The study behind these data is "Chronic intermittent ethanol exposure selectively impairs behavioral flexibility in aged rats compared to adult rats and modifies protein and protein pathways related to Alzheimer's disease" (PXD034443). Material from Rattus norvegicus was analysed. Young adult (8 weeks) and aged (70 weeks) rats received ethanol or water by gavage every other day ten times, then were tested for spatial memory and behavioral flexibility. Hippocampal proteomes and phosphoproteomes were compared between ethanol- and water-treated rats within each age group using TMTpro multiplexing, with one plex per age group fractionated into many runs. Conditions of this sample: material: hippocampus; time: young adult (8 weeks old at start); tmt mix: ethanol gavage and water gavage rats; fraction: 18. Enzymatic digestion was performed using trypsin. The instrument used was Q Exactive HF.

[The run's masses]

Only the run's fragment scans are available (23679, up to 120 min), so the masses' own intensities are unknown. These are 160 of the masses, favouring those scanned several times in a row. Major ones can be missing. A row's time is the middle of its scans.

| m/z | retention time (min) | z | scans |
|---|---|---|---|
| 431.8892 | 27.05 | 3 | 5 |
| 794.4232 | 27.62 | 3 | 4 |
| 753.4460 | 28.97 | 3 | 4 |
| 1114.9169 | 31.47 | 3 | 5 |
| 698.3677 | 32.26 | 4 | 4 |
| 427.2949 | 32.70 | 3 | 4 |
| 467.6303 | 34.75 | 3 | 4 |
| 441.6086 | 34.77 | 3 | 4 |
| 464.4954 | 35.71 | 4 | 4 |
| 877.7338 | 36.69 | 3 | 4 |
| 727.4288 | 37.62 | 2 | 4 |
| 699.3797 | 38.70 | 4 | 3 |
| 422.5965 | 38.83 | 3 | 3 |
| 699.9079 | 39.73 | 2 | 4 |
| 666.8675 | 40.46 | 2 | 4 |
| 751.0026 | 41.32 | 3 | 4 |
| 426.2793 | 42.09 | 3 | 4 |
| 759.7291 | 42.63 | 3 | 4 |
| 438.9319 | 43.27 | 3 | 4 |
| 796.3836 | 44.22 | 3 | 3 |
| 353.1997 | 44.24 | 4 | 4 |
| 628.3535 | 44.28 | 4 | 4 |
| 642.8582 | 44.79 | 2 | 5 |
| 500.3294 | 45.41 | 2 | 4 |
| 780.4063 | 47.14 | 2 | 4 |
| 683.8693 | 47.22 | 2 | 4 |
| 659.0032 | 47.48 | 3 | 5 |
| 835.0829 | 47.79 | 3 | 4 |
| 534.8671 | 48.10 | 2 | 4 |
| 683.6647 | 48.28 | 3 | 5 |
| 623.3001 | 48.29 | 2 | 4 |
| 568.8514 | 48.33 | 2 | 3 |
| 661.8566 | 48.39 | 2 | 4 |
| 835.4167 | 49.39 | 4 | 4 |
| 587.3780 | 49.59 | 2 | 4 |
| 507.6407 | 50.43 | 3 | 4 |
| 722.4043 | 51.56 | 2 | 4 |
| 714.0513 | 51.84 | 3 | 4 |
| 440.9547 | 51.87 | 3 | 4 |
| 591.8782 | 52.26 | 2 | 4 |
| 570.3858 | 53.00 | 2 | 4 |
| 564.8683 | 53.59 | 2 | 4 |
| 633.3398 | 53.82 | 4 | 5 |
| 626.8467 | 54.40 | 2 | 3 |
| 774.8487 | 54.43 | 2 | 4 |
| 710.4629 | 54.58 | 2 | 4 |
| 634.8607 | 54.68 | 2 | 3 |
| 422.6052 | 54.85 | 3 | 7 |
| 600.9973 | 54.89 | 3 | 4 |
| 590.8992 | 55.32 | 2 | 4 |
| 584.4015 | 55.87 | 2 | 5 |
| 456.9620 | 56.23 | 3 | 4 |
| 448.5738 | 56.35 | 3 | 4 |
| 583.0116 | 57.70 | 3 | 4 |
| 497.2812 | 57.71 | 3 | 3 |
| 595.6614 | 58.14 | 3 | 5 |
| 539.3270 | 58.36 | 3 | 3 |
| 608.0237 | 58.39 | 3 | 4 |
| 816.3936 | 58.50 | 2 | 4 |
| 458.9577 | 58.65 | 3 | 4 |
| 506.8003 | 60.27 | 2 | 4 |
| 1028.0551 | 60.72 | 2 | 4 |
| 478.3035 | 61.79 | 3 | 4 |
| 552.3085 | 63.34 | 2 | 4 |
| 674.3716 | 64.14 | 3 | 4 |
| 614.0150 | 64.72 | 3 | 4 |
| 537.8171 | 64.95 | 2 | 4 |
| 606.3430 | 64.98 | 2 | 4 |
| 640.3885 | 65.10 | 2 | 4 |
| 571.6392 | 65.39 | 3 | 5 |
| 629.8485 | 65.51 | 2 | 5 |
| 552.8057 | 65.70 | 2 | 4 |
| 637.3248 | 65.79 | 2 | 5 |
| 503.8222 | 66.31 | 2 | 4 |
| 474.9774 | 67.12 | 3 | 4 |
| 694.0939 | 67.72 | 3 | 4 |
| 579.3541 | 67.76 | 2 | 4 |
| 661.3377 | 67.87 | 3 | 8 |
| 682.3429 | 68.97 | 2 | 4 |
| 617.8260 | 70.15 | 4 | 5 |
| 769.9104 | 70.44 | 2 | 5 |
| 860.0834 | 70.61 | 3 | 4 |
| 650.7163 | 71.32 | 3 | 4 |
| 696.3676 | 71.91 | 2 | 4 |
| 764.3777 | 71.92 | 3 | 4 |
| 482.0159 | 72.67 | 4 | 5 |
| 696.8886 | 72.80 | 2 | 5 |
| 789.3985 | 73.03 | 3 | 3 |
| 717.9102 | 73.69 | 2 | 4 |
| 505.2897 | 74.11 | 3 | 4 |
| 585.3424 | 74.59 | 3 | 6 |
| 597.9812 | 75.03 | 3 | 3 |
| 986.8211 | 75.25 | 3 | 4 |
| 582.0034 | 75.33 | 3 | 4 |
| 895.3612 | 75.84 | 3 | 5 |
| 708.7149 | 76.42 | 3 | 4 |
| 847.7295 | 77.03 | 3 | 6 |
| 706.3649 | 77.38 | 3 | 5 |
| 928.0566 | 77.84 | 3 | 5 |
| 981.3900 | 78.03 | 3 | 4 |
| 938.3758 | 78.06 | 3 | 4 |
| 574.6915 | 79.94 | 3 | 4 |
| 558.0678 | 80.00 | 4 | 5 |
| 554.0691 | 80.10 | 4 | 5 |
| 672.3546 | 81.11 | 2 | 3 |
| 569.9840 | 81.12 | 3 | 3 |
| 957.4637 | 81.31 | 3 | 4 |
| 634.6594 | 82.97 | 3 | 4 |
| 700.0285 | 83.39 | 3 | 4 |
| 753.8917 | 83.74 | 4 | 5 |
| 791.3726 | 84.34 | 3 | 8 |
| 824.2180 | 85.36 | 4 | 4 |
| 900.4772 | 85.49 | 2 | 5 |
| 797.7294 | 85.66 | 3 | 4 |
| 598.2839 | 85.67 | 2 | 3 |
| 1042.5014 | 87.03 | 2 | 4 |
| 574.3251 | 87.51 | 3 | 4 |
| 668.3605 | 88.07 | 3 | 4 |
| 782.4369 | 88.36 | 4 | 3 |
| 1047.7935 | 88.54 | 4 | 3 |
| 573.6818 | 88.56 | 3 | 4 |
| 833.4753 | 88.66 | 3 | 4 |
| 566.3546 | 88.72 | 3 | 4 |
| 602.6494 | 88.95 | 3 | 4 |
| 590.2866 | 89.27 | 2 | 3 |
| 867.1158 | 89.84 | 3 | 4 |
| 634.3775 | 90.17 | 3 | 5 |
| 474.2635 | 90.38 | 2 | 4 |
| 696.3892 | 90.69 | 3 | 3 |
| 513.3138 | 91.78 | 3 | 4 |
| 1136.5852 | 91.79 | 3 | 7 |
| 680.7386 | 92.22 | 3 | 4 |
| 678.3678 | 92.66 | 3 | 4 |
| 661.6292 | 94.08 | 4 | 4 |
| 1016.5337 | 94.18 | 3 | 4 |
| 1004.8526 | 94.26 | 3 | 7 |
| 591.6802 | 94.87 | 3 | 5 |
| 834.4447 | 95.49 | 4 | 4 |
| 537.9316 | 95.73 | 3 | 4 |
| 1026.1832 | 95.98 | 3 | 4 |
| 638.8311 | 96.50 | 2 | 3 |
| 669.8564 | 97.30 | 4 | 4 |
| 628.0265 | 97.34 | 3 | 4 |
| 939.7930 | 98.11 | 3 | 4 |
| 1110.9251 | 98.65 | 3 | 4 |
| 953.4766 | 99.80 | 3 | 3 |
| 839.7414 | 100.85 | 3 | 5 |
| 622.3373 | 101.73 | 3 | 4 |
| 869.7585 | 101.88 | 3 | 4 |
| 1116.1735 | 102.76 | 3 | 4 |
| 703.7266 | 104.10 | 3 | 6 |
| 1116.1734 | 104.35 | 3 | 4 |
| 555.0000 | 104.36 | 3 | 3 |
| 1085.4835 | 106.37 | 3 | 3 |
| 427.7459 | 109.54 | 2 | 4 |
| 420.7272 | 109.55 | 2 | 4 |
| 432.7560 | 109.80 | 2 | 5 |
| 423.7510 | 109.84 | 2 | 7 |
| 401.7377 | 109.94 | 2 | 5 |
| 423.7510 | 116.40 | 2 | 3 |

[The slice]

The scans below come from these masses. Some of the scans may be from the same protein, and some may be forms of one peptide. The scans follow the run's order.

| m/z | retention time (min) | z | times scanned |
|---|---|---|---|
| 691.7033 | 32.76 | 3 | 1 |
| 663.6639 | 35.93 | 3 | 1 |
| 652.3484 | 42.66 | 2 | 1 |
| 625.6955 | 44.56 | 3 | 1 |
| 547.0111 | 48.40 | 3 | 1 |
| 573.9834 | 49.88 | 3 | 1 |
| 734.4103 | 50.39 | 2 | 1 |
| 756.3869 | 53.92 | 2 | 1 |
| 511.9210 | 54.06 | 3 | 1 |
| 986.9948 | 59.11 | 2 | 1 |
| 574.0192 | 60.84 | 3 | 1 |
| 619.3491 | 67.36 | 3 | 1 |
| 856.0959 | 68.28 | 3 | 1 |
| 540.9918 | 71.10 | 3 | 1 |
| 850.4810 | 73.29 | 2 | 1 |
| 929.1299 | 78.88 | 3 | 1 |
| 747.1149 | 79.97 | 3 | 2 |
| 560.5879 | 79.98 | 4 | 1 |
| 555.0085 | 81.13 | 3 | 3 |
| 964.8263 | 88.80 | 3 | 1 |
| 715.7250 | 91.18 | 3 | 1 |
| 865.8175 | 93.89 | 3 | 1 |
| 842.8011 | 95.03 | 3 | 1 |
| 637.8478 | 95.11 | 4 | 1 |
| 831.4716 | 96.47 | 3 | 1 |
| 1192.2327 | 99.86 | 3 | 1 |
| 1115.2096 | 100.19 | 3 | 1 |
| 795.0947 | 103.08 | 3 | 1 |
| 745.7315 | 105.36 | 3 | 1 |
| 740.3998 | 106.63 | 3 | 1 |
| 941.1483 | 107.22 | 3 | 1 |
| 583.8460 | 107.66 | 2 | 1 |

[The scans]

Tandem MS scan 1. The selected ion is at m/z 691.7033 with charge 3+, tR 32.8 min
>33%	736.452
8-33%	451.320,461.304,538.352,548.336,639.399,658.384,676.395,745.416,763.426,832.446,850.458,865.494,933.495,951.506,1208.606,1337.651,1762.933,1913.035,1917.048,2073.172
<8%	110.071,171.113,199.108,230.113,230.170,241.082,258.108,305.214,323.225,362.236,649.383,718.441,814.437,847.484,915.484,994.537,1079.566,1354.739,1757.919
Fragment ions: y4 736.452 | b5 763.426 | y2 538.352 | b4 676.395 | y3 639.399 | b2 461.304 | y1 451.320 | b6 850.458 | b3 548.336 | b7-H2O 933.495 | b6-H2O 832.446 | b5-H2O 745.416 | b9 1208.606 | b7 951.506 | b4-H2O 658.384 | b10 1337.651 | y5 865.494 | int(QE) 258.108 | int(TQ) 230.113 | y5-H2O 847.484 | y4-H2O 718.441 | b8 1079.566 | int(PT-CO) 171.113 | cleaved tag 305.214 | y6 994.537 | b1 362.236 | int(PT) 199.108
Likeliest peptide: [+304.2071]-GVSQSSTQEEPTSK[+304.2071]
Chance of being right: 99%
Runners-up: none close
Protein: Pre-mRNA-splicing factor CWC22 homolog (LOC134479416, A0ABK0LKE9)

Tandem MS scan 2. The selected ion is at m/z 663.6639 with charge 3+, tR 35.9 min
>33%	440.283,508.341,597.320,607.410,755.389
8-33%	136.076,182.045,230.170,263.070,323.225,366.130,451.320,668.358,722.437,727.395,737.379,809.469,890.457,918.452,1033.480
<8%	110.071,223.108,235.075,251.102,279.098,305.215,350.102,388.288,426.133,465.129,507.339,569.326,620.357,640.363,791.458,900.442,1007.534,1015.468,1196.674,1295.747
Fragment ions: y2 508.341 | b4 755.389 | b2 597.320 | a1 440.283 | y3 607.410 | b3 668.358 | Imm-Y 136.076 | y5 809.469 | y4 722.437 | b6 1033.480 | y1 451.320 | b4-H2O 737.379 | b5 918.452 | a5 890.457 | int(DM[+15.9949]) 263.070 | a4 727.395 | int(SYD) 366.130 | a2 569.326 | cleaved tag 305.215 | int(SY-CO) 223.108 | int(DM[+15.9949]S) 350.102 | a3 640.363 | b5-H2O 900.442 | int(DM[+15.9949]SD) 465.129 | int(M[+15.9949]S) 235.075 | b6-H2O 1015.468 | y5-H2O 791.458 | int(YD) 279.098 | int(SY) 251.102 | y7-CH4SO 1007.534 | int(YDM[+15.9949]) 426.133
Likeliest peptide: [+304.2071]-YEASYDM[+15.9949]SDVGK[+304.2071]
Chance of being right: 99%
Runners-up: none close
Protein: ATP-dependent 6-phosphofructokinase, platelet type (Pfkp, P47860)

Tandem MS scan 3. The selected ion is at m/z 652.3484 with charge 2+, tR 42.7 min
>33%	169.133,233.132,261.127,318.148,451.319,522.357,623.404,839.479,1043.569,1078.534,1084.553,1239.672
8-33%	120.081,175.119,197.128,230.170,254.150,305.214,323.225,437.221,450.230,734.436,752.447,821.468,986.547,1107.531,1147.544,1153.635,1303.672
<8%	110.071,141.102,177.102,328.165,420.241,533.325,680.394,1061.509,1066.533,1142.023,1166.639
Fragment ions: a2 233.132 | y5 839.479 | y3 623.404 | b2 261.127 | y1 451.319 | b3 318.148 | y2 522.357 | y7 1043.569 | y4 752.447 | Imm-F 120.081 | y6 986.547 | b3-CH4SO 254.150 | y5-H2O 821.468 | y4-H2O 734.436 | cleaved tag 305.214 | b2-CH4SO 197.128 | y5++ 420.241
Likeliest peptide: M[+15.9949]IGFSETAK[+304.2071]
Chance of being right: 99%
Runners-up: none close
Protein: Vesicle-fusing ATPase (Nsf, Q9QUL6)

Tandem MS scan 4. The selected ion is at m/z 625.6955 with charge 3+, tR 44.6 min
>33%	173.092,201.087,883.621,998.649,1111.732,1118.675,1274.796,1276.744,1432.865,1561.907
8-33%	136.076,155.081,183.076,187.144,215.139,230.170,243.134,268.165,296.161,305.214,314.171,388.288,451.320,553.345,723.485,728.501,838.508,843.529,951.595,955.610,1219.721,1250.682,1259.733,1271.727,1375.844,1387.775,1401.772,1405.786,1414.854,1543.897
Fragment ions: y7 1432.865 | y3 998.649 | y4 1111.732 | b2 201.087 | y5 1274.796 | y8 1561.907 | y2 883.621 | a2 173.092 | y1 451.320 | y8-H2O 1543.897 | y6 1375.844 | b2-H2O 183.076 | y7-H2O 1414.854 | int(IE) 243.134 | Imm-Y 136.076 | b3 314.171 | b3-H2O 296.161 | cleaved tag 305.214 | int(IE-CO) 215.139
Likeliest peptide: EAIEGTYIDK[+304.2071]K[+304.2071]
Chance of being right: 99%
Runners-up: none close
Protein: Small ribosomal subunit protein uS17 (Rps11, P62282)

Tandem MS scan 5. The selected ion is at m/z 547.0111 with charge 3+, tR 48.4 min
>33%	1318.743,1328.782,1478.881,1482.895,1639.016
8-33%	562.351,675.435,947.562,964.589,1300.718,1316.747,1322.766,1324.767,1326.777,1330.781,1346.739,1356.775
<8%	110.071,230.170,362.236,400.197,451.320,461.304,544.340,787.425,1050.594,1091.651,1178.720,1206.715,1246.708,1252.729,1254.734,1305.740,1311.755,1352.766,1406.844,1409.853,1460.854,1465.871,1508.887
Fragment ions: precursor 1639.016 | y5 964.589 | b3 562.351 | b4 675.435 | y5-NH3 947.562 | b7 1091.651 | b2 461.304 | y7 1178.720 | b3-H2O 544.340 | y1 451.320 | b1 362.236
Likeliest peptide: [+304.2071]-GVTIPYRPK[+304.2071]
Chance of being right: 90%
Runners-up: none close
Protein: Poly(rC) binding protein 2 (Pcbp2, A0A0G2QC00)

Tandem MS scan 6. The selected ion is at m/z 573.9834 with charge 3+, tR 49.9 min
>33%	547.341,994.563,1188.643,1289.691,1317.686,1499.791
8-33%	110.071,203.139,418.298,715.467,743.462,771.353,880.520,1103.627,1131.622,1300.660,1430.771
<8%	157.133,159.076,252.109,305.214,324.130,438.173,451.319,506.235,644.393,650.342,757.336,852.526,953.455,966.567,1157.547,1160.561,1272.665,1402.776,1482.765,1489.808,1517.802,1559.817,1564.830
Fragment ions: b9 1317.686 | b2 547.341 | b11-H2O 1499.791 | a9 1289.691 | b8 1188.643 | b6 994.563 | b4 743.462 | Imm-H 110.071 | b5 880.520 | a7 1103.627 | b7 1131.622 | b1 418.298 | y2 203.139 | b9-NH3 1300.660 | b10 1430.771 | a4 715.467 | int(HN) 252.109 | a10 1402.776 | b11 1517.802 | a5 852.526 | int(SA) 159.076 | a6 966.567 | int(HGE) 324.130 | int(NHGE) 438.173 | b3 644.393 | cleaved tag 305.214 | a11 1489.808 | b9-H2O++ 650.342
Likeliest peptide: [+304.2071]-LEPVHNHGELSAI
Chance of being right: 99%
Runners-up: none close
Protein: ATP-dependent 6-phosphofructokinase, platelet type (Pfkp, P47860)

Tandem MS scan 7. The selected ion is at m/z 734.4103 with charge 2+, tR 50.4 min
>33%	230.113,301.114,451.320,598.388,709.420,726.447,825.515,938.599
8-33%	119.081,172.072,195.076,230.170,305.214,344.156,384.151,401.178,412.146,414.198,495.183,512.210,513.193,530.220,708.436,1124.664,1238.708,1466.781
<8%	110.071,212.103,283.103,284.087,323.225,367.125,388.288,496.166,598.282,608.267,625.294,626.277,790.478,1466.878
Fragment ions: y4 825.515 | y2 598.388 | y3 726.447 | y1 451.320 | b2 230.113 | y3-NH3 709.420 | y5 938.599 | int(NGE) 301.114 | int(NG) 172.072 | b5 530.220 | y3-H2O 708.436 | b5-NH3 513.193 | int(NGEI) 414.198 | y7 1124.664 | b5-H2O 512.210 | y8 1238.708 | cleaved tag 305.214 | b4 401.178 | b4-NH3 384.151 | b3 344.156 | b2-H2O 212.103 | int(NGE-H2O) 283.103 | b6-NH3 626.277 | b6-H2O 625.294
Likeliest peptide: TQNGEIVQFK[+304.2071]
Chance of being right: 99%
Runners-up: none close
Protein: Disco-interacting protein 2 homolog B (Dip2b, A0ABK0M0J6)

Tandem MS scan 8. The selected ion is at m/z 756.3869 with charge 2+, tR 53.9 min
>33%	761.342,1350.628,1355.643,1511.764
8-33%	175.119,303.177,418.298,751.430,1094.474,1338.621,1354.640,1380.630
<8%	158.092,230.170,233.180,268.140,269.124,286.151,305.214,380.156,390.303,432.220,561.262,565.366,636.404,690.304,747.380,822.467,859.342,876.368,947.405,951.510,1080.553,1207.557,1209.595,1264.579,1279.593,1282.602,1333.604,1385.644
Fragment ions: precursor 1511.764 | y6 761.342 | y9 1094.474 | y2 303.177 | b4 751.430 | b1 418.298 | y1 175.119 | y4 561.262 | b6 951.510 | y8 947.405 | b7 1080.553 | b5 822.467 | y3 432.220 | b2 565.366 | b8 1209.595 | y7 876.368 | a1 390.303 | cleaved tag 305.214 | y2-NH3 286.151 | b3 636.404 | y1-NH3 158.092 | precursor-H2O++ 747.380 | y7-NH3 859.342 | y5 690.304
Likeliest peptide: [+304.2071]-LFADAEEEQR
Chance of being right: 99%
Runners-up: none close
Protein: Vesicle-fusing ATPase (Nsf, Q9QUL6)

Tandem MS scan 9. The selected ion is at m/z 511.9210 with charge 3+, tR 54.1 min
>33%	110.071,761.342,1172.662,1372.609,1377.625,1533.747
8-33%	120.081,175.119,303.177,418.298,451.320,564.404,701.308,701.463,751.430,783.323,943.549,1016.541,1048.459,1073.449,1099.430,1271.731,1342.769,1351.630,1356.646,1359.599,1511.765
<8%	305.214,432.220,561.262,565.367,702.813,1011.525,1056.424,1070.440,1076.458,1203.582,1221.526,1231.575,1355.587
Against scan 8, the neutral mass is about 21.98 Da heavier. Recurring here: scan 8's b1, b2, b4, y1, y2, y3 and y4. Moved by the same mass: scan 8's b8 to 1231.575, y6 to 783.323.
Fragment ions: precursor 1533.747 | y2 303.177 | y1 175.119 | b4 751.430 | y6 783.323 | y9-NH3 1099.430 | b1 418.298 | Imm-F 120.081 | b8 1231.575 | a8 1203.582 | y4 561.262 | b2 565.367 | cleaved tag 305.214 | y3 432.220
Likeliest peptide: [+304.2071]-LFADAEEEQR + a sodium ion in place of a proton (+21.982 Da) (site open)
Chance of being right: 90%
Runners-up: none close
Protein: Vesicle-fusing ATPase (Nsf, Q9QUL6)

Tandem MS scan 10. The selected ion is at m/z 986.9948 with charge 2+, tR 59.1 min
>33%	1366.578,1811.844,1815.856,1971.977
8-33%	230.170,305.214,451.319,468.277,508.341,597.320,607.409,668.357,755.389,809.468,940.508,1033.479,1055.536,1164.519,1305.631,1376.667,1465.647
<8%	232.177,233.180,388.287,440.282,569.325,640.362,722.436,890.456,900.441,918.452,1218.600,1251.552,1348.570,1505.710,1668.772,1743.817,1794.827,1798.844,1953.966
Compared with scan 2, this peptide measures about 15.99 Da lighter. Shared peaks include that scan's b4, b5, b6, y1, y2, y3, y4 and y5.
Fragment ions: b9 1366.578 | b6 1033.479 | y2 508.341 | y3 607.409 | y6 940.508 | b2 597.320 | b1 468.277 | b3 668.357 | b4 755.389 | b10 1465.647 | y5 809.468 | y7 1055.536 | y1 451.319 | y9 1305.631 | cleaved tag 305.214 | y10 1376.667 | b7 1164.519 | y11 1505.710 | y4 722.436 | y8 1218.600 | a1 440.282 | b5 918.452 | b8 1251.552 | a5 890.456 | a2 569.325 | b5-H2O 900.441 | b9-H2O 1348.570 | a3 640.362
Likeliest peptide: [+304.2071]-YEASYDMSDVGK[+304.2071]
Chance of being right: 99%
Runners-up: none close
Protein: ATP-dependent 6-phosphofructokinase, platelet type (Pfkp, P47860)

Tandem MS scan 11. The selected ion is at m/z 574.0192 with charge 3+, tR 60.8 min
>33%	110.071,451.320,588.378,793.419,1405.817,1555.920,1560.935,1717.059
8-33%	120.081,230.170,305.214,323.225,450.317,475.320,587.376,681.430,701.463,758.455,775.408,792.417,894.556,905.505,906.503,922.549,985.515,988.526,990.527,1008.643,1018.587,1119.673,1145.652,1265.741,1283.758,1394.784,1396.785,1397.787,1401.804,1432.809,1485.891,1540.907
Fragment ions: y2 588.378 | y1 451.320 | Imm-H 110.071 | b5 793.419 | b6 906.503 | cleaved tag 305.214 | b5-H2O 775.408 | y3 701.463 | b2 475.320
Likeliest peptide: [+304.2071]-GLC[+57.0215]GTILIHK[+304.2071]
Chance of being right: 99%
Runners-up: none close
Protein: Triokinase/FMN cyclase (Tkfc, Q4KLZ6)

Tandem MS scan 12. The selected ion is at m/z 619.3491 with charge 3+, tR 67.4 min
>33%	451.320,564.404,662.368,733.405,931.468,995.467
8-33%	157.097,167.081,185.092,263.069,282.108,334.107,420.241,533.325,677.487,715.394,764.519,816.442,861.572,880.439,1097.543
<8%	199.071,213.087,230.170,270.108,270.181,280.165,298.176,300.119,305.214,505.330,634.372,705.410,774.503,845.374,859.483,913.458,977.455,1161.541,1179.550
Fragment ions: y2 564.404 | b3 662.368 | y1 451.320 | b4 733.405 | b6 995.467 | b6-CH4SO 931.468 | y5 861.572 | y4 764.519 | b5 880.439 | b2 533.325 | b1 420.241 | y3 677.487 | int(PS) 185.092 | int(DPS-H2O) 282.108 | int(PS-H2O) 167.081 | int(AM[+15.9949]D) 334.107 | int(PS-CO) 157.097 | int(M[+15.9949]D) 263.069 | b5-CH4SO 816.442 | b4-H2O 715.394 | b8-H2O 1161.541 | int(PSI) 298.176 | int(PSI-H2O) 280.165 | a3 634.372 | cleaved tag 305.214 | a4 705.410 | int(DPS) 300.119 | b6-H2O 977.455 | b8 1179.550 | a2 505.330 | int(DP) 213.087
Likeliest peptide: [+304.2071]-DIEAM[+15.9949]DPSILK[+304.2071]
Chance of being right: 99%
Runners-up: none close
Protein: Vesicle-fusing ATPase (Nsf, Q9QUL6)

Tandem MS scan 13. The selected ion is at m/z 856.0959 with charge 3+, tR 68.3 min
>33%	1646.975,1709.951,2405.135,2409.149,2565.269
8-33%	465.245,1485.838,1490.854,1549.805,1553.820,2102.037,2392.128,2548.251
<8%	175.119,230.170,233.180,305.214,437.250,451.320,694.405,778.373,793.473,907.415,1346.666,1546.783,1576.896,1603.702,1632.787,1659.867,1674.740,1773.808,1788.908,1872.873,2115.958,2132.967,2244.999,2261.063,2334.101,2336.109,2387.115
Fragment ions: none made
Likeliest peptide: unidentified

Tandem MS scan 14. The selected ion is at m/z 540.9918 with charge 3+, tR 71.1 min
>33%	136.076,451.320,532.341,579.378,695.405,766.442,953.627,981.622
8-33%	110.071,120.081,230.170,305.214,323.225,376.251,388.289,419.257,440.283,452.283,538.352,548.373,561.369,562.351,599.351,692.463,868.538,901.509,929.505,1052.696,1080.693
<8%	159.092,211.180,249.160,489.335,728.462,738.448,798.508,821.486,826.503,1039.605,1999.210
Fragment ions: Imm-Y 136.076 | b4 766.442 | y1 451.320 | b3 695.405 | b2 532.341 | y2 579.378 | y2-NH3 562.351 | b5 929.505 | cleaved tag 305.214 | b1 419.257 | y3 692.463 | y2-H2O 561.369 | a5 901.509 | a4 738.448
Likeliest peptide: [+304.2071]-NLYAYIQK[+304.2071]
Chance of being right: 99%
Runners-up: none close
Protein: protein-tyrosine-phosphatase (Ptprd, A0ABK0LD14)

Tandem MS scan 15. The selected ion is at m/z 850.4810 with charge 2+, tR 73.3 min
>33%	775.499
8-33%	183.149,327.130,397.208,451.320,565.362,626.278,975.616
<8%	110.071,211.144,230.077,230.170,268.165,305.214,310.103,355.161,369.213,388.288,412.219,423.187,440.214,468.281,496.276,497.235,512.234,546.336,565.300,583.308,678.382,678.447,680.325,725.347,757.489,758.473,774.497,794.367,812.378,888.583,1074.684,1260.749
Fragment ions: y4 775.499 | int(PIGE) 397.208 | y2 565.362 | int(PI-CO) 183.149 | y6 975.616 | b3 327.130 | b6 626.278 | y1 451.320 | y5 888.583 | int(PI) 211.144 | int(PIGEV) 496.276 | y7 1074.684 | b7 725.347 | y3 678.447 | int(PIG) 268.165 | b2 230.077 | y9 1260.749 | y4-NH3 758.473 | int(PIGEVS) 583.308 | b5 497.235 | b3-NH3 310.103 | cleaved tag 305.214 | b8-H2O 794.367 | b8 812.378 | b4 440.214 | b4-NH3 423.187 | a4 412.219 | y4-H2O 757.489
Likeliest peptide: NDPIGEVSIPLNK[+304.2071]
Chance of being right: 99%
Runners-up: none close
Protein: Synaptotagmin-7 (Syt7, Q62747)

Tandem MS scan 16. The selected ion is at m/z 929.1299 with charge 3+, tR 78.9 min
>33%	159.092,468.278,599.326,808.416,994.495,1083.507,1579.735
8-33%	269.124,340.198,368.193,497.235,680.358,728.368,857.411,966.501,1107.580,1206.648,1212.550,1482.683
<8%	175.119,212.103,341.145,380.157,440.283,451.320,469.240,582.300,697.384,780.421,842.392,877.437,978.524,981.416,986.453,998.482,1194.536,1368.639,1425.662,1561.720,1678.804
Fragment ions: b4 808.416 | y17 1579.735 | y11 1083.507 | Imm-W 159.092 | b5 994.495 | y7 599.326 | b1 468.278 | b6 1107.580 | b7 1206.648 | b3 680.358 | y12 1212.550 | a5 966.501 | int(PGGGVE) 497.235 | int(PGGG) 269.124 | y9 857.411 | y8 728.368 | int(PGGGV) 368.193 | y16 1482.683 | y17-H2O 1561.720 | y18 1678.804 | y12-H2O 1194.536 | y15 1425.662 | int(PDQ) 341.145 | y14 1368.639 | y10 986.453 | int(PGG) 212.103 | a4 780.421 | a1 440.283 | y1 175.119 | y7-NH3 582.300
Likeliest peptide: [+304.2071]-YPDQWIVPGGGVEPEEEPGGAAAR
Chance of being right: 99%
Runners-up: none close
Protein: Diphosphoinositol polyphosphate phosphohydrolase 2 (Nudt4, Q99MY2)

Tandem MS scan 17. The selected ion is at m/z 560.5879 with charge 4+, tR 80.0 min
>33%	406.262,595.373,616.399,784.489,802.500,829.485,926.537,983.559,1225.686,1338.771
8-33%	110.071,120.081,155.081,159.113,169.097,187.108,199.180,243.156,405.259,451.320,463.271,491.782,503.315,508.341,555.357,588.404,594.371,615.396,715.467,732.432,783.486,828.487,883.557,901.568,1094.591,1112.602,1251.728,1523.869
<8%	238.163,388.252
Fragment ions: b5-H2O 784.489 | b3 616.399 | y6 926.537 | y5 829.485 | b1 406.262 | y9 1225.686 | y7 983.559 | b5 802.500 | y3 595.373 | y10 1338.771 | b4 715.467 | y8 1112.602 | y4 732.432 | y8-H2O 1094.591 | y2 508.341 | b6-H2O 883.557 | Imm-H 110.071 | int(GP) 155.081 | b6 901.568 | int(VS-CO) 159.113 | a3 588.404 | b2 503.315 | y1 451.320 | int(VS) 187.108 | int(VS-H2O) 169.097
Likeliest peptide: [+304.2071]-TPLVSVLLEGPPHSGK[+304.2071]
Chance of being right: 99%
Runners-up: none close
Protein: Vesicle-fusing ATPase (Nsf, Q9QUL6)

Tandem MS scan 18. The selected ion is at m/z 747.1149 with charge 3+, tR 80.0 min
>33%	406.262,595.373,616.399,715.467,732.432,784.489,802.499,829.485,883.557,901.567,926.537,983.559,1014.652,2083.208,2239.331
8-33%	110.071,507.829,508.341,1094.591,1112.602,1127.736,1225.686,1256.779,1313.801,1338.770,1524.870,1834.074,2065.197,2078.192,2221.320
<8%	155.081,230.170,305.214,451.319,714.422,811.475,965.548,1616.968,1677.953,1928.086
Same neutral mass as scan 17, in a different charge state and at about the same time. Shared peaks include scan 17's y3, y4, y5, y6, y7, y8, y9 and y10.
Fragment ions: y6 926.537 | y7 983.559 | y5 829.485 | b5-H2O 784.489 | precursor 2239.331 | b6-H2O 883.557 | b5 802.499 | y3 595.373 | b6 901.567 | b1 406.262 | y4 732.432 | b4 715.467 | b7 1014.652 | b3 616.399 | y2 508.341 | y8 1112.602 | y9 1225.686 | b8 1127.736 | b9 1256.779 | b10 1313.801 | y10 1338.770 | y8-H2O 1094.591 | y15 1834.074 | y12 1524.870 | Imm-H 110.071 | y7-H2O 965.548 | y4-H2O 714.422 | y1 451.319 | y5-H2O 811.475 | int(GP) 155.081 | cleaved tag 305.214
Likeliest peptide: [+304.2071]-TPLVSVLLEGPPHSGK[+304.2071]
Chance of being right: 99%
Runners-up: none close
Protein: Vesicle-fusing ATPase (Nsf, Q9QUL6)

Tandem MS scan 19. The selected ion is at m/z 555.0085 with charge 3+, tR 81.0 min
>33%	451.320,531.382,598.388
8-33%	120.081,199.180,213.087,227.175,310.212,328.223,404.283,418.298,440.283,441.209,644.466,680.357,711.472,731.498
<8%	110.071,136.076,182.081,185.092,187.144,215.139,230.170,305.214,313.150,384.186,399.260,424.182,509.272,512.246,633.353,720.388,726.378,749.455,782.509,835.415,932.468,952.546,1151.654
Fragment ions: y2 598.388 | y1 451.320 | Imm-F 120.081 | a2 199.180 | y3 711.472 | b2 227.175 | b3-H2O 310.212 | b3 328.223 | b10 952.546 | int(PTNA) 384.186 | cleaved tag 305.214 | int(IT) 215.139 | y4 782.509 | int(IT-CO) 187.144 | int(ITLA) 399.260 | b8-H2O 749.455 | int(PTN) 313.150
Likeliest peptide: IITLAGPTNAIFK[+304.2071]
Chance of being right: 99%
Runners-up: none close
Protein: Poly(rC) binding protein 2 (Pcbp2, A0A0G2QC00)

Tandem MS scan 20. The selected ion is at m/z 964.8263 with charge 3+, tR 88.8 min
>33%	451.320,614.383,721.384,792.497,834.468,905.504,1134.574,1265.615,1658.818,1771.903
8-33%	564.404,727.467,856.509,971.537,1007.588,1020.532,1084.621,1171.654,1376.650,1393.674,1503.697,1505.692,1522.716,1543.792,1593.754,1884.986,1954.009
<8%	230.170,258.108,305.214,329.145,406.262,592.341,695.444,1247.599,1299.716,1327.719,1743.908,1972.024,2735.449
Fragment ions: y2 614.383 | y1 451.320 | b8 1265.615 | b4 834.468 | b3 721.384 | b7 1134.574 | b5 905.504 | y5 971.537 | b6 1020.532 | b10 1522.716 | y3 727.467 | y7 1171.654 | y4 856.509 | b9 1393.674 | y6 1084.621 | b9-NH3 1376.650 | b10-NH3 1505.692 | b11 1593.754 | b2 592.341 | b1 406.262 | int(QE) 258.108 | cleaved tag 305.214 | b8-H2O 1247.599 | y8 1299.716 | int(QEA) 329.145
Likeliest peptide: [+304.2071]-TWELAN[+0.9840]NMQEAQSIDEIYK[+304.2071]
Chance of being right: 98%
Runners-up: none close
Protein: COP9 signalosome complex subunit 5 (Cops5, F7EUU4)

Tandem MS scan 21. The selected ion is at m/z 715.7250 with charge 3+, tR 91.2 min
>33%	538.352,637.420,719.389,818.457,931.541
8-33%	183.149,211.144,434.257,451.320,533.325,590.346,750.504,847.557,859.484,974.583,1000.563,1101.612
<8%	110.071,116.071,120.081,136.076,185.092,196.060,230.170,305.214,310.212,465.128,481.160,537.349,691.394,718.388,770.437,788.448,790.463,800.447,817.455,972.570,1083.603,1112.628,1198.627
Fragment ions: y2 538.352 | b5 818.457 | b4 719.389 | y3 637.420 | b6 931.541 | b2 533.325 | y5 847.557 | b1 434.257 | int(PL-CO) 183.149 | y1 451.320 | int(PL) 211.144 | y4 750.504 | b3 590.346 | int(LC[+47.9847]TD) 481.160 | a5 790.463 | cleaved tag 305.214 | a4 691.394 | int(PLV) 310.212 | b5-H2O 800.447 | int(C[+47.9847]TDP) 465.128
Likeliest peptide: [+304.2071]-EVGEVLC[+47.9847]TDPLVSK[+304.2071]
Chance of being right: 85%
Runners-up: other 15%
Protein: Succinate-semialdehyde dehydrogenase, mitochondrial (Aldh5a1, P51650)

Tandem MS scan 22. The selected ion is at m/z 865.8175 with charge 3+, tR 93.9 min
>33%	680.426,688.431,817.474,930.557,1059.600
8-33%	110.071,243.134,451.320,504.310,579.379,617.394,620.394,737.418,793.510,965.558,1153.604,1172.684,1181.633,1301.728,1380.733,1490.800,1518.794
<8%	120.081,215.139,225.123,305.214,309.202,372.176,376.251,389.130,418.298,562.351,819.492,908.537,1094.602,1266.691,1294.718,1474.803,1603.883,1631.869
Fragment ions: b5 817.474 | b7 1059.600 | b6 930.557 | y3 680.426 | b4 688.431 | y1 451.320 | y6 965.558 | b8 1172.684 | int(EL) 243.134 | y2 579.379 | b3 617.394 | b9 1301.728 | y8 1181.633 | y4 793.510 | b2 504.310 | y7 1094.602 | y5 908.537 | y2-NH3 562.351 | int(ELE) 372.176 | int(IT) 215.139 | int(SEGD) 389.130 | cleaved tag 305.214 | int(EL-H2O) 225.123 | b1 376.251 | y9 1294.718
Likeliest peptide: [+304.2071]-AQLAELELELSEGDITQK[+304.2071]
Chance of being right: 99%
Runners-up: none close
Protein: Disco-interacting protein 2 homolog B (Dip2b, A0ABK0M0J6)

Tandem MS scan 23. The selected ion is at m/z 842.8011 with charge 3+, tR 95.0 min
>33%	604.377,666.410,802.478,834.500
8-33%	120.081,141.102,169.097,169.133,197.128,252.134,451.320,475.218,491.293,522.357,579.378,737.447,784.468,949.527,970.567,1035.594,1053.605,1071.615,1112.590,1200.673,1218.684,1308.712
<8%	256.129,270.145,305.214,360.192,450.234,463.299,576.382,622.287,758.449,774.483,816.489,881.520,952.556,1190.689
Fragment ions: y6 834.500 | b4 802.478 | b2 604.377 | y4 666.410 | int(TPA-H2O) 252.134 | y3 579.378 | b7-H2O 1053.605 | int(PVYD) 475.218 | b1 491.293 | y10 1308.712 | Imm-F 120.081 | y7 949.527 | b8 1218.684 | y1 451.320 | int(PV-CO) 169.133 | b7 1071.615 | int(PV) 197.128 | y5 737.447 | b6 970.567 | int(PA) 169.097 | y8 1112.590 | b8-H2O 1200.673 | b4-H2O 784.468 | y2 522.357 | int(PA-CO) 141.102 | y6-H2O 816.489 | int(TPA) 270.145 | a8 1190.689 | a4 774.483 | a2 576.382 | int(PVY) 360.192 | a1 463.299 | int(PAS) 256.129 | b5-H2O 881.520 | cleaved tag 305.214 | b6-H2O 952.556
Likeliest peptide: [+304.2071]-WLPTPATFPVYDPASGAK[+304.2071]
Chance of being right: 99%
Runners-up: none close
Protein: Succinate-semialdehyde dehydrogenase, mitochondrial (Aldh5a1, P51650)

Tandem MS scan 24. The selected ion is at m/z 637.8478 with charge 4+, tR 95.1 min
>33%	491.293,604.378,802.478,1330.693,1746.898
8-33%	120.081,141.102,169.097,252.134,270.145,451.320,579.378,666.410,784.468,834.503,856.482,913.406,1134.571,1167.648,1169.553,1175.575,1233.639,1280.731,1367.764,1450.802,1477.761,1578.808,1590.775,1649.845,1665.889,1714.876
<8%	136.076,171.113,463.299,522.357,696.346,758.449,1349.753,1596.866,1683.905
Against scan 23, this peptide measures about 21.98 Da heavier. The peaks in common include that scan's b1, b2, b4, y1, y2, y3, y4 and y6. Shifted by that mass: scan 23's y8 to 1134.571, y10 to 1330.693.
Fragment ions: y10 1330.693 | b2 604.378 | b1 491.293 | b4 802.478 | y14 1746.898 | y12 1578.808 | b12 1714.876 | y1 451.320 | y11 1477.761 | Imm-F 120.081 | y13 1649.845 | int(TPA-H2O) 252.134 | y4 666.410 | int(PA) 169.097 | y6 834.503 | y8 1134.571 | int(PA-CO) 141.102 | int(TPA) 270.145 | y9 1233.639 | y3 579.378 | b4-H2O 784.468 | a1 463.299 | Imm-Y 136.076 | y2 522.357
Likeliest peptide: [+304.2071]-WLPTPATFPVYDPASGAK[+304.2071] plus a sodium ion in place of a proton (+21.982 Da), site not determined
Chance of being right: 90%
Runners-up: none close
Protein: Succinate-semialdehyde dehydrogenase, mitochondrial (Aldh5a1, P51650)

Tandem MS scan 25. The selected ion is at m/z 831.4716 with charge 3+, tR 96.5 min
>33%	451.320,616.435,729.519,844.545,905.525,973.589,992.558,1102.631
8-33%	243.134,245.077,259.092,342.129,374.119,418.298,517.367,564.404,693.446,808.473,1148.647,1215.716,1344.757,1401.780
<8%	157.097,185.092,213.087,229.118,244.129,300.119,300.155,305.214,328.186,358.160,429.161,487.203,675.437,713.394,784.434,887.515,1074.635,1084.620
Fragment ions: b7 1102.631 | y5 905.525 | b3 616.435 | b5 844.545 | b4 729.519 | y6 992.558 | b6 973.589 | y1 451.320 | b2 517.367 | y2 564.404 | y3 693.446 | y4 808.473 | b8 1215.716 | int(DE) 245.077 | b10 1401.780 | b1 418.298 | y8 1148.647 | int(DEE) 374.119 | b9 1344.757 | int(EL) 243.134 | int(PDE) 342.129 | int(EE) 259.092 | b7-H2O 1084.620 | int(LD) 229.118 | int(PD) 213.087 | int(LDE) 358.160 | int(LEG) 300.155 | int(SPDE) 429.161 | y5-H2O 887.515 | int(VLD) 328.186 | int(SPD) 300.119 | y3-H2O 675.437 | int(LDEE) 487.203 | a7 1074.635 | int(GVS) 244.129 | int(GV) 157.097 | int(SP) 185.092 | cleaved tag 305.214
Likeliest peptide: [+304.2071]-LVVLDEELEGVSPDELK[+304.2071]
Chance of being right: 99%
Runners-up: none close
Protein: Glia maturation factor beta (Gmfb, Q63228)

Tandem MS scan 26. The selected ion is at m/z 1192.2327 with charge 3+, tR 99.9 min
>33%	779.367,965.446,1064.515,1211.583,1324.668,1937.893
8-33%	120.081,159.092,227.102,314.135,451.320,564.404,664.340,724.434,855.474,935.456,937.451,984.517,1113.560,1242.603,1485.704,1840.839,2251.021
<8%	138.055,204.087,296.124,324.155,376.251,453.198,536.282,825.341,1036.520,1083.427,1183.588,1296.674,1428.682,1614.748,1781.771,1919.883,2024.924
Fragment ions: y13 1937.893 | b5 779.367 | b6 965.446 | b7 1064.515 | b8 1211.583 | b9 1324.668 | Imm-W 159.092 | y1 451.320 | a6 937.451 | y3 724.434 | y12 1840.839 | y9 1485.704 | y4 855.474 | b4 664.340 | y7 1242.603 | y16 2251.021 | Imm-F 120.081 | y6 1113.560 | y5 984.517 | int(PES) 314.135 | int(PE) 227.102 | y2 564.404 | y13-H2O 1919.883 | int(PPEE) 453.198 | y14 2024.924 | a8 1183.588 | b1 376.251 | a7 1036.520 | a9 1296.674 | y8 1428.682 | y10 1614.748 | int(PPE) 324.155 | int(PES-H2O) 296.124 | b2 536.282
Likeliest peptide: [+304.2071]-AC[+57.0215]GADWVFLPESPPEEGWEEEMC[+57.0215]LK[+304.2071]
Chance of being right: 99%
Runners-up: none close
Protein: ATP-dependent 6-phosphofructokinase, platelet type (Pfkp, P47860)

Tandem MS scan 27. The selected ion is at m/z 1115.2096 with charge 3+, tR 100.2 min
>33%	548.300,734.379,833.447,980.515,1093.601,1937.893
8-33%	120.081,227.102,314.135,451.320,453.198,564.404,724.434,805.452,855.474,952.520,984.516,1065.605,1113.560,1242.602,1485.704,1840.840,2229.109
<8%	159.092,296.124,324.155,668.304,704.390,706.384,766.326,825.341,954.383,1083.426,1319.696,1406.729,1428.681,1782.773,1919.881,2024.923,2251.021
Relative to scan 26, the neutral mass is about 231.07 Da lighter. Recurring here: that scan's y6, y7, y8, y9, y12, y13, y14 and y16. Shifted by that mass: that scan's b5 to 548.300 (b3 here), b6 to 734.379 (b4 here), b7 to 833.447 (b5 here), b8 to 980.515 (b6 here), b9 to 1093.601 (b7 here).
Fragment ions: b5 833.447 | b6 980.515 | y13 1937.893 | b7 1093.601 | b4 734.379 | b3 548.300 | y1 451.320 | Imm-F 120.081 | y3 724.434 | y4 855.474 | y2 564.404 | y7 1242.602 | y9 1485.704 | y12 1840.840 | y5 984.516 | y6 1113.560 | int(PES) 314.135 | int(PE) 227.102 | a5 805.452 | a6 952.520 | int(PPEE) 453.198 | a7 1065.605 | y16 2251.021 | y13-H2O 1919.881 | a4 706.384 | int(PES-H2O) 296.124 | b9 1319.696 | b10 1406.729 | int(PPE) 324.155 | Imm-W 159.092 | y8 1428.681 | y14 2024.923
Likeliest peptide: [+304.2071]-GADWVFLPESPPEEGWEEEMC[+57.0215]LK[+304.2071]
Chance of being right: 99%
Runners-up: none close
Protein: ATP-dependent 6-phosphofructokinase, platelet type (Pfkp, P47860)

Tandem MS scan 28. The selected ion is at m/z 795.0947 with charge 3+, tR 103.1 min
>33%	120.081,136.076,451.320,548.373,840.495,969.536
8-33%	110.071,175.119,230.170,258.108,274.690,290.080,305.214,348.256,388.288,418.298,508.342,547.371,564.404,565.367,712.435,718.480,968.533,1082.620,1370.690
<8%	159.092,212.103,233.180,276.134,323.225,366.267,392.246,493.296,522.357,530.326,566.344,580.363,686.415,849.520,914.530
Fragment ions: y2 548.373 | b5 969.536 | y1 451.320 | Imm-F 120.081 | Imm-Y 136.076 | b4 840.495 | b6 1082.620 | b3 712.435 | b2 565.367 | b1 418.298 | cleaved tag 305.214 | y4 718.480 | int(C[+57.0215]E) 290.080 | int(QE) 258.108 | y2++ 274.690 | y5 849.520 | int(FQ) 276.134
Likeliest peptide: [+304.2071]-IFFQELC[+57.0215]EYMGLPK[+304.2071]
Chance of being right: 99%
Runners-up: none close
Protein: Pre-mRNA-splicing factor CWC22 homolog (LOC134479416, A0ABK0LKE9)

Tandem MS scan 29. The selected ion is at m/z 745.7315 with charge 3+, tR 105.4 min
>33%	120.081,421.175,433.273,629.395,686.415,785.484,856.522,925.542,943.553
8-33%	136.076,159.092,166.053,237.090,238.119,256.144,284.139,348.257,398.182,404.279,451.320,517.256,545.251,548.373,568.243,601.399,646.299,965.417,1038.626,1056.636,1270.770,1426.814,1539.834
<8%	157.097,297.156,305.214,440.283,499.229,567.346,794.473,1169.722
Fragment ions: b4 686.415 | b1 433.273 | b5 785.484 | b7-H2O 925.542 | b3 629.395 | y4 421.175 | Imm-F 120.081 | b7 943.553 | b6 856.522 | y1 166.053 | int(PWN) 398.182 | int(PW) 284.139 | a3 601.399 | y2 237.090 | int(PWNF) 545.251 | b8-H2O 1038.626 | y5 568.243 | b8 1056.636 | Imm-W 159.092 | b10 1270.770 | y8 965.417 | int(PW-CO) 256.144 | b9 1169.722 | int(TPWN) 499.229 | int(VG) 157.097 | cleaved tag 305.214
Likeliest peptide: [+304.2071]-QPVGVASIITPWNFPSAM[+15.9949]
Chance of being right: 99%
Runners-up: none close
Protein: Succinate-semialdehyde dehydrogenase, mitochondrial (Aldh5a1, P51650)

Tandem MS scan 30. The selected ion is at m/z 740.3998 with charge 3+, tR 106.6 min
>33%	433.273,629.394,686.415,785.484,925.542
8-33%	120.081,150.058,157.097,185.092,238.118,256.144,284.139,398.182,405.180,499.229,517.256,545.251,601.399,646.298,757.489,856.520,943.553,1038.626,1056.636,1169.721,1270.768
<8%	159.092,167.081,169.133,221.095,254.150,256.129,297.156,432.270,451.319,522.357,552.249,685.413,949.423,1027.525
Compared with scan 29, this peptide measures about 16.00 Da lighter. Shared peaks include scan 29's b3, b4, b5, b6, b7, b8, b9 and b10. Shifted by that mass: that scan's y1 to 150.058, y2 to 221.095, y4 to 405.180, y5 to 552.249, y8 to 949.423.
Fragment ions: b4 686.415 | b7-H2O 925.542 | b1 433.273 | b5 785.484 | b3 629.394 | int(PWN) 398.182 | b7 943.553 | b6 856.520 | y4 405.180 | int(PWNF) 545.251 | a3 601.399 | int(PW) 284.139 | b8-H2O 1038.626 | y1 150.058 | b10 1270.768 | b8 1056.636 | b9 1169.721 | int(PS) 185.092 | int(PW-CO) 256.144 | Imm-F 120.081 | int(PSA-H2O) 238.118 | a5 757.489 | int(VG) 157.097 | int(TPWN) 499.229 | y2 221.095 | int(PS-H2O) 167.081 | int(PSA) 256.129 | y5 552.249 | int(PVG) 254.150 | y8 949.423 | Imm-W 159.092
Likeliest peptide: [+304.2071]-QPVGVASIITPWNFPSAM
Chance of being right: 99%
Runners-up: none close
Protein: Succinate-semialdehyde dehydrogenase, mitochondrial (Aldh5a1, P51650)

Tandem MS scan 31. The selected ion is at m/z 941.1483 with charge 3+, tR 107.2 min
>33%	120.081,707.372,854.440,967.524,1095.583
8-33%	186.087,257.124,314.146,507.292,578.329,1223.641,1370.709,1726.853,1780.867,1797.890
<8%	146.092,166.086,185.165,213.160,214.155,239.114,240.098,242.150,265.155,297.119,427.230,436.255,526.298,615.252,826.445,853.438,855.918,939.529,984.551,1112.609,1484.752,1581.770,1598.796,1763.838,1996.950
Fragment ions: b5 854.440 | b6 967.524 | b4 707.372 | Imm-F 120.081 | b7 1095.583 | b8 1223.641 | b9 1370.709 | b12 1726.853 | b13-NH3 1780.867 | b13 1797.890 | b3 578.329 | int(NQA) 314.146 | int(QQ) 257.124 | int(GQ) 186.087 | b2 507.292 | b11 1598.796 | b1 436.255 | int(IQ) 242.150 | a5 826.445 | a6 939.529 | y2 265.155 | int(LV-CO) 185.165 | int(GQQL) 427.230 | b10 1484.752 | b11-NH3 1581.770 | int(LV) 213.160 | y1 166.086 | int(IQ-CO) 214.155
Likeliest peptide: [+304.2071]-MAAEFIQQFNNQAFSVGQQLVF
Chance of being right: 99%
Runners-up: none close
Protein: a variant or close relative of Vesicle-fusing ATPase (Nsf, Q9QUL6)

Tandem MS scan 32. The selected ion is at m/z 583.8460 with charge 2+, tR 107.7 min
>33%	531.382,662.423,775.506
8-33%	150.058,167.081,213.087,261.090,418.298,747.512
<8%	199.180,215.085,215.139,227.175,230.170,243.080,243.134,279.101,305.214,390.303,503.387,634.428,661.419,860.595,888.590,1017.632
Fragment ions: b3 662.423 | b4 775.506 | b2 531.382 | y2-H2O 261.090 | b1 418.298 | y1 150.058 | a4 747.512 | a3 634.428 | b5 888.590 | int(IE) 243.134 | a1 390.303 | int(IE-CO) 215.139 | int(LI-CO) 199.180 | y2 279.101 | cleaved tag 305.214 | a2 503.387 | a5 860.595 | int(LI) 227.175 | b6 1017.632
Likeliest peptide: [+304.2071]-LLMLIEM
Chance of being right: 99%
Runners-up: none close
Protein: Vesicle-fusing ATPase (Nsf, Q9QUL6)

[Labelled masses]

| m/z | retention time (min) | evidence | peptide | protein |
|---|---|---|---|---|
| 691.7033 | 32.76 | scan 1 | [+304.2071]-GVSQSSTQEEPTSK[+304.2071] | Pre-mRNA-splicing factor CWC22 homolog (A0ABK0LKE9) |
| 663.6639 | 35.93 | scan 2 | [+304.2071]-YEASYDM[+15.9949]SDVGK[+304.2071] | Pfkp |
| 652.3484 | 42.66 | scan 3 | M[+15.9949]IGFSETAK[+304.2071] | Nsf |
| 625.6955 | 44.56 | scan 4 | EAIEGTYIDK[+304.2071]K[+304.2071] | Rps11 |
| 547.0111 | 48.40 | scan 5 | [+304.2071]-GVTIPYRPK[+304.2071] | Pcbp2 |
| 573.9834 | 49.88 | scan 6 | [+304.2071]-LEPVHNHGELSAI | Pfkp |
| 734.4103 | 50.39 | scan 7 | TQNGEIVQFK[+304.2071] | Dip2b |
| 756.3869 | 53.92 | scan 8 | [+304.2071]-LFADAEEEQR | Nsf |
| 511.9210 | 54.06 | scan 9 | [+304.2071]-LFADAEEEQR + a sodium ion in place of a proton (+21.982 Da) (site open) | Nsf |
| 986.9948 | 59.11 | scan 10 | [+304.2071]-YEASYDMSDVGK[+304.2071] | Pfkp |
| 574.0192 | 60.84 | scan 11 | [+304.2071]-GLC[+57.0215]GTILIHK[+304.2071] | Tkfc |
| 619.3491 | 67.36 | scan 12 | [+304.2071]-DIEAM[+15.9949]DPSILK[+304.2071] | Nsf |
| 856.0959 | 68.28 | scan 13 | no label | - |
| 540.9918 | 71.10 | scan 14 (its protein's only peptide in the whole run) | [+304.2071]-NLYAYIQK[+304.2071] | Ptprd (rests on one peptide) |
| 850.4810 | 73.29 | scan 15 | NDPIGEVSIPLNK[+304.2071] | Syt7 |
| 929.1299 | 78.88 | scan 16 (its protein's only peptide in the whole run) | [+304.2071]-YPDQWIVPGGGVEPEEEPGGAAAR | Nudt4 (rests on one peptide) |
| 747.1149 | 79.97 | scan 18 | [+304.2071]-TPLVSVLLEGPPHSGK[+304.2071] | Nsf |
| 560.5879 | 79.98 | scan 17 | [+304.2071]-TPLVSVLLEGPPHSGK[+304.2071] | Nsf |
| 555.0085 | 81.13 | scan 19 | IITLAGPTNAIFK[+304.2071] | Pcbp2 |
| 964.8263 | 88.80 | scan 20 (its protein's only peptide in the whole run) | [+304.2071]-TWELAN[+0.9840]NMQEAQSIDEIYK[+304.2071] | Cops5 (rests on one peptide) |
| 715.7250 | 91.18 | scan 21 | [+304.2071]-EVGEVLC[+47.9847]TDPLVSK[+304.2071] | Aldh5a1 |
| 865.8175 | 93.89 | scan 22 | [+304.2071]-AQLAELELELSEGDITQK[+304.2071] | Dip2b |
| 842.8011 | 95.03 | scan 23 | [+304.2071]-WLPTPATFPVYDPASGAK[+304.2071] | Aldh5a1 |
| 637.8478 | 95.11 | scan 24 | [+304.2071]-WLPTPATFPVYDPASGAK[+304.2071] with a sodium ion in place of a proton (+21.982 Da) (unlocalised) | Aldh5a1 |
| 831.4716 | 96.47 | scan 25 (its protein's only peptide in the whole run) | [+304.2071]-LVVLDEELEGVSPDELK[+304.2071] | Gmfb (rests on one peptide) |
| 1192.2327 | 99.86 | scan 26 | [+304.2071]-AC[+57.0215]GADWVFLPESPPEEGWEEEMC[+57.0215]LK[+304.2071] | Pfkp |
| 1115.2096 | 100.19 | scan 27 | [+304.2071]-GADWVFLPESPPEEGWEEEMC[+57.0215]LK[+304.2071] | Pfkp |
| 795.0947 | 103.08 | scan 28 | [+304.2071]-IFFQELC[+57.0215]EYMGLPK[+304.2071] | Pre-mRNA-splicing factor CWC22 homolog (A0ABK0LKE9) |
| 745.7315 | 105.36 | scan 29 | [+304.2071]-QPVGVASIITPWNFPSAM[+15.9949] | Aldh5a1 |
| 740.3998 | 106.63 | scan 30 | [+304.2071]-QPVGVASIITPWNFPSAM | Aldh5a1 |
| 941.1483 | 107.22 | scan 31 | [+304.2071]-MAAEFIQQFNNQAFSVGQQLVF | a variant or close relative of Nsf |
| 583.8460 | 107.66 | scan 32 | [+304.2071]-LLMLIEM | Nsf |

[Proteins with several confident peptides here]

- Scans 1 and 28: 2 peptides of Pre-mRNA-splicing factor CWC22 homolog (LOC134479416, A0ABK0LKE9). These scans cover residues 103-116 and 588-601 of its 906 residues.
- Scans 2, 6, 10, 26 and 27: 4 peptides of ATP-dependent 6-phosphofructokinase, platelet type (Pfkp, P47860). These scans cover residues 231-255 and 764-788 of its 788 residues.
- Scans 3, 8, 9, 12, 17, 18, 31 and 32: 6 peptides of Vesicle-fusing ATPase (Nsf, Q9QUL6) or of its close relatives.
- Scans 5 and 19: 2 peptides of Poly(rC) binding protein 2 (Pcbp2, A0A0G2QC00). These scans cover residues 58-70 and 177-185 of its 366 residues.
- Scans 7 and 22: 2 peptides of Disco-interacting protein 2 homolog B (Dip2b, A0ABK0M0J6). These scans cover residues 22-39 and 468-477 of its 1618 residues.
- Scans 21, 23, 24, 29 and 30: 3 peptides of Succinate-semialdehyde dehydrogenase, mitochondrial (Aldh5a1, P51650). These scans cover residues 57-74, 181-198 and 254-267 of its 523 residues.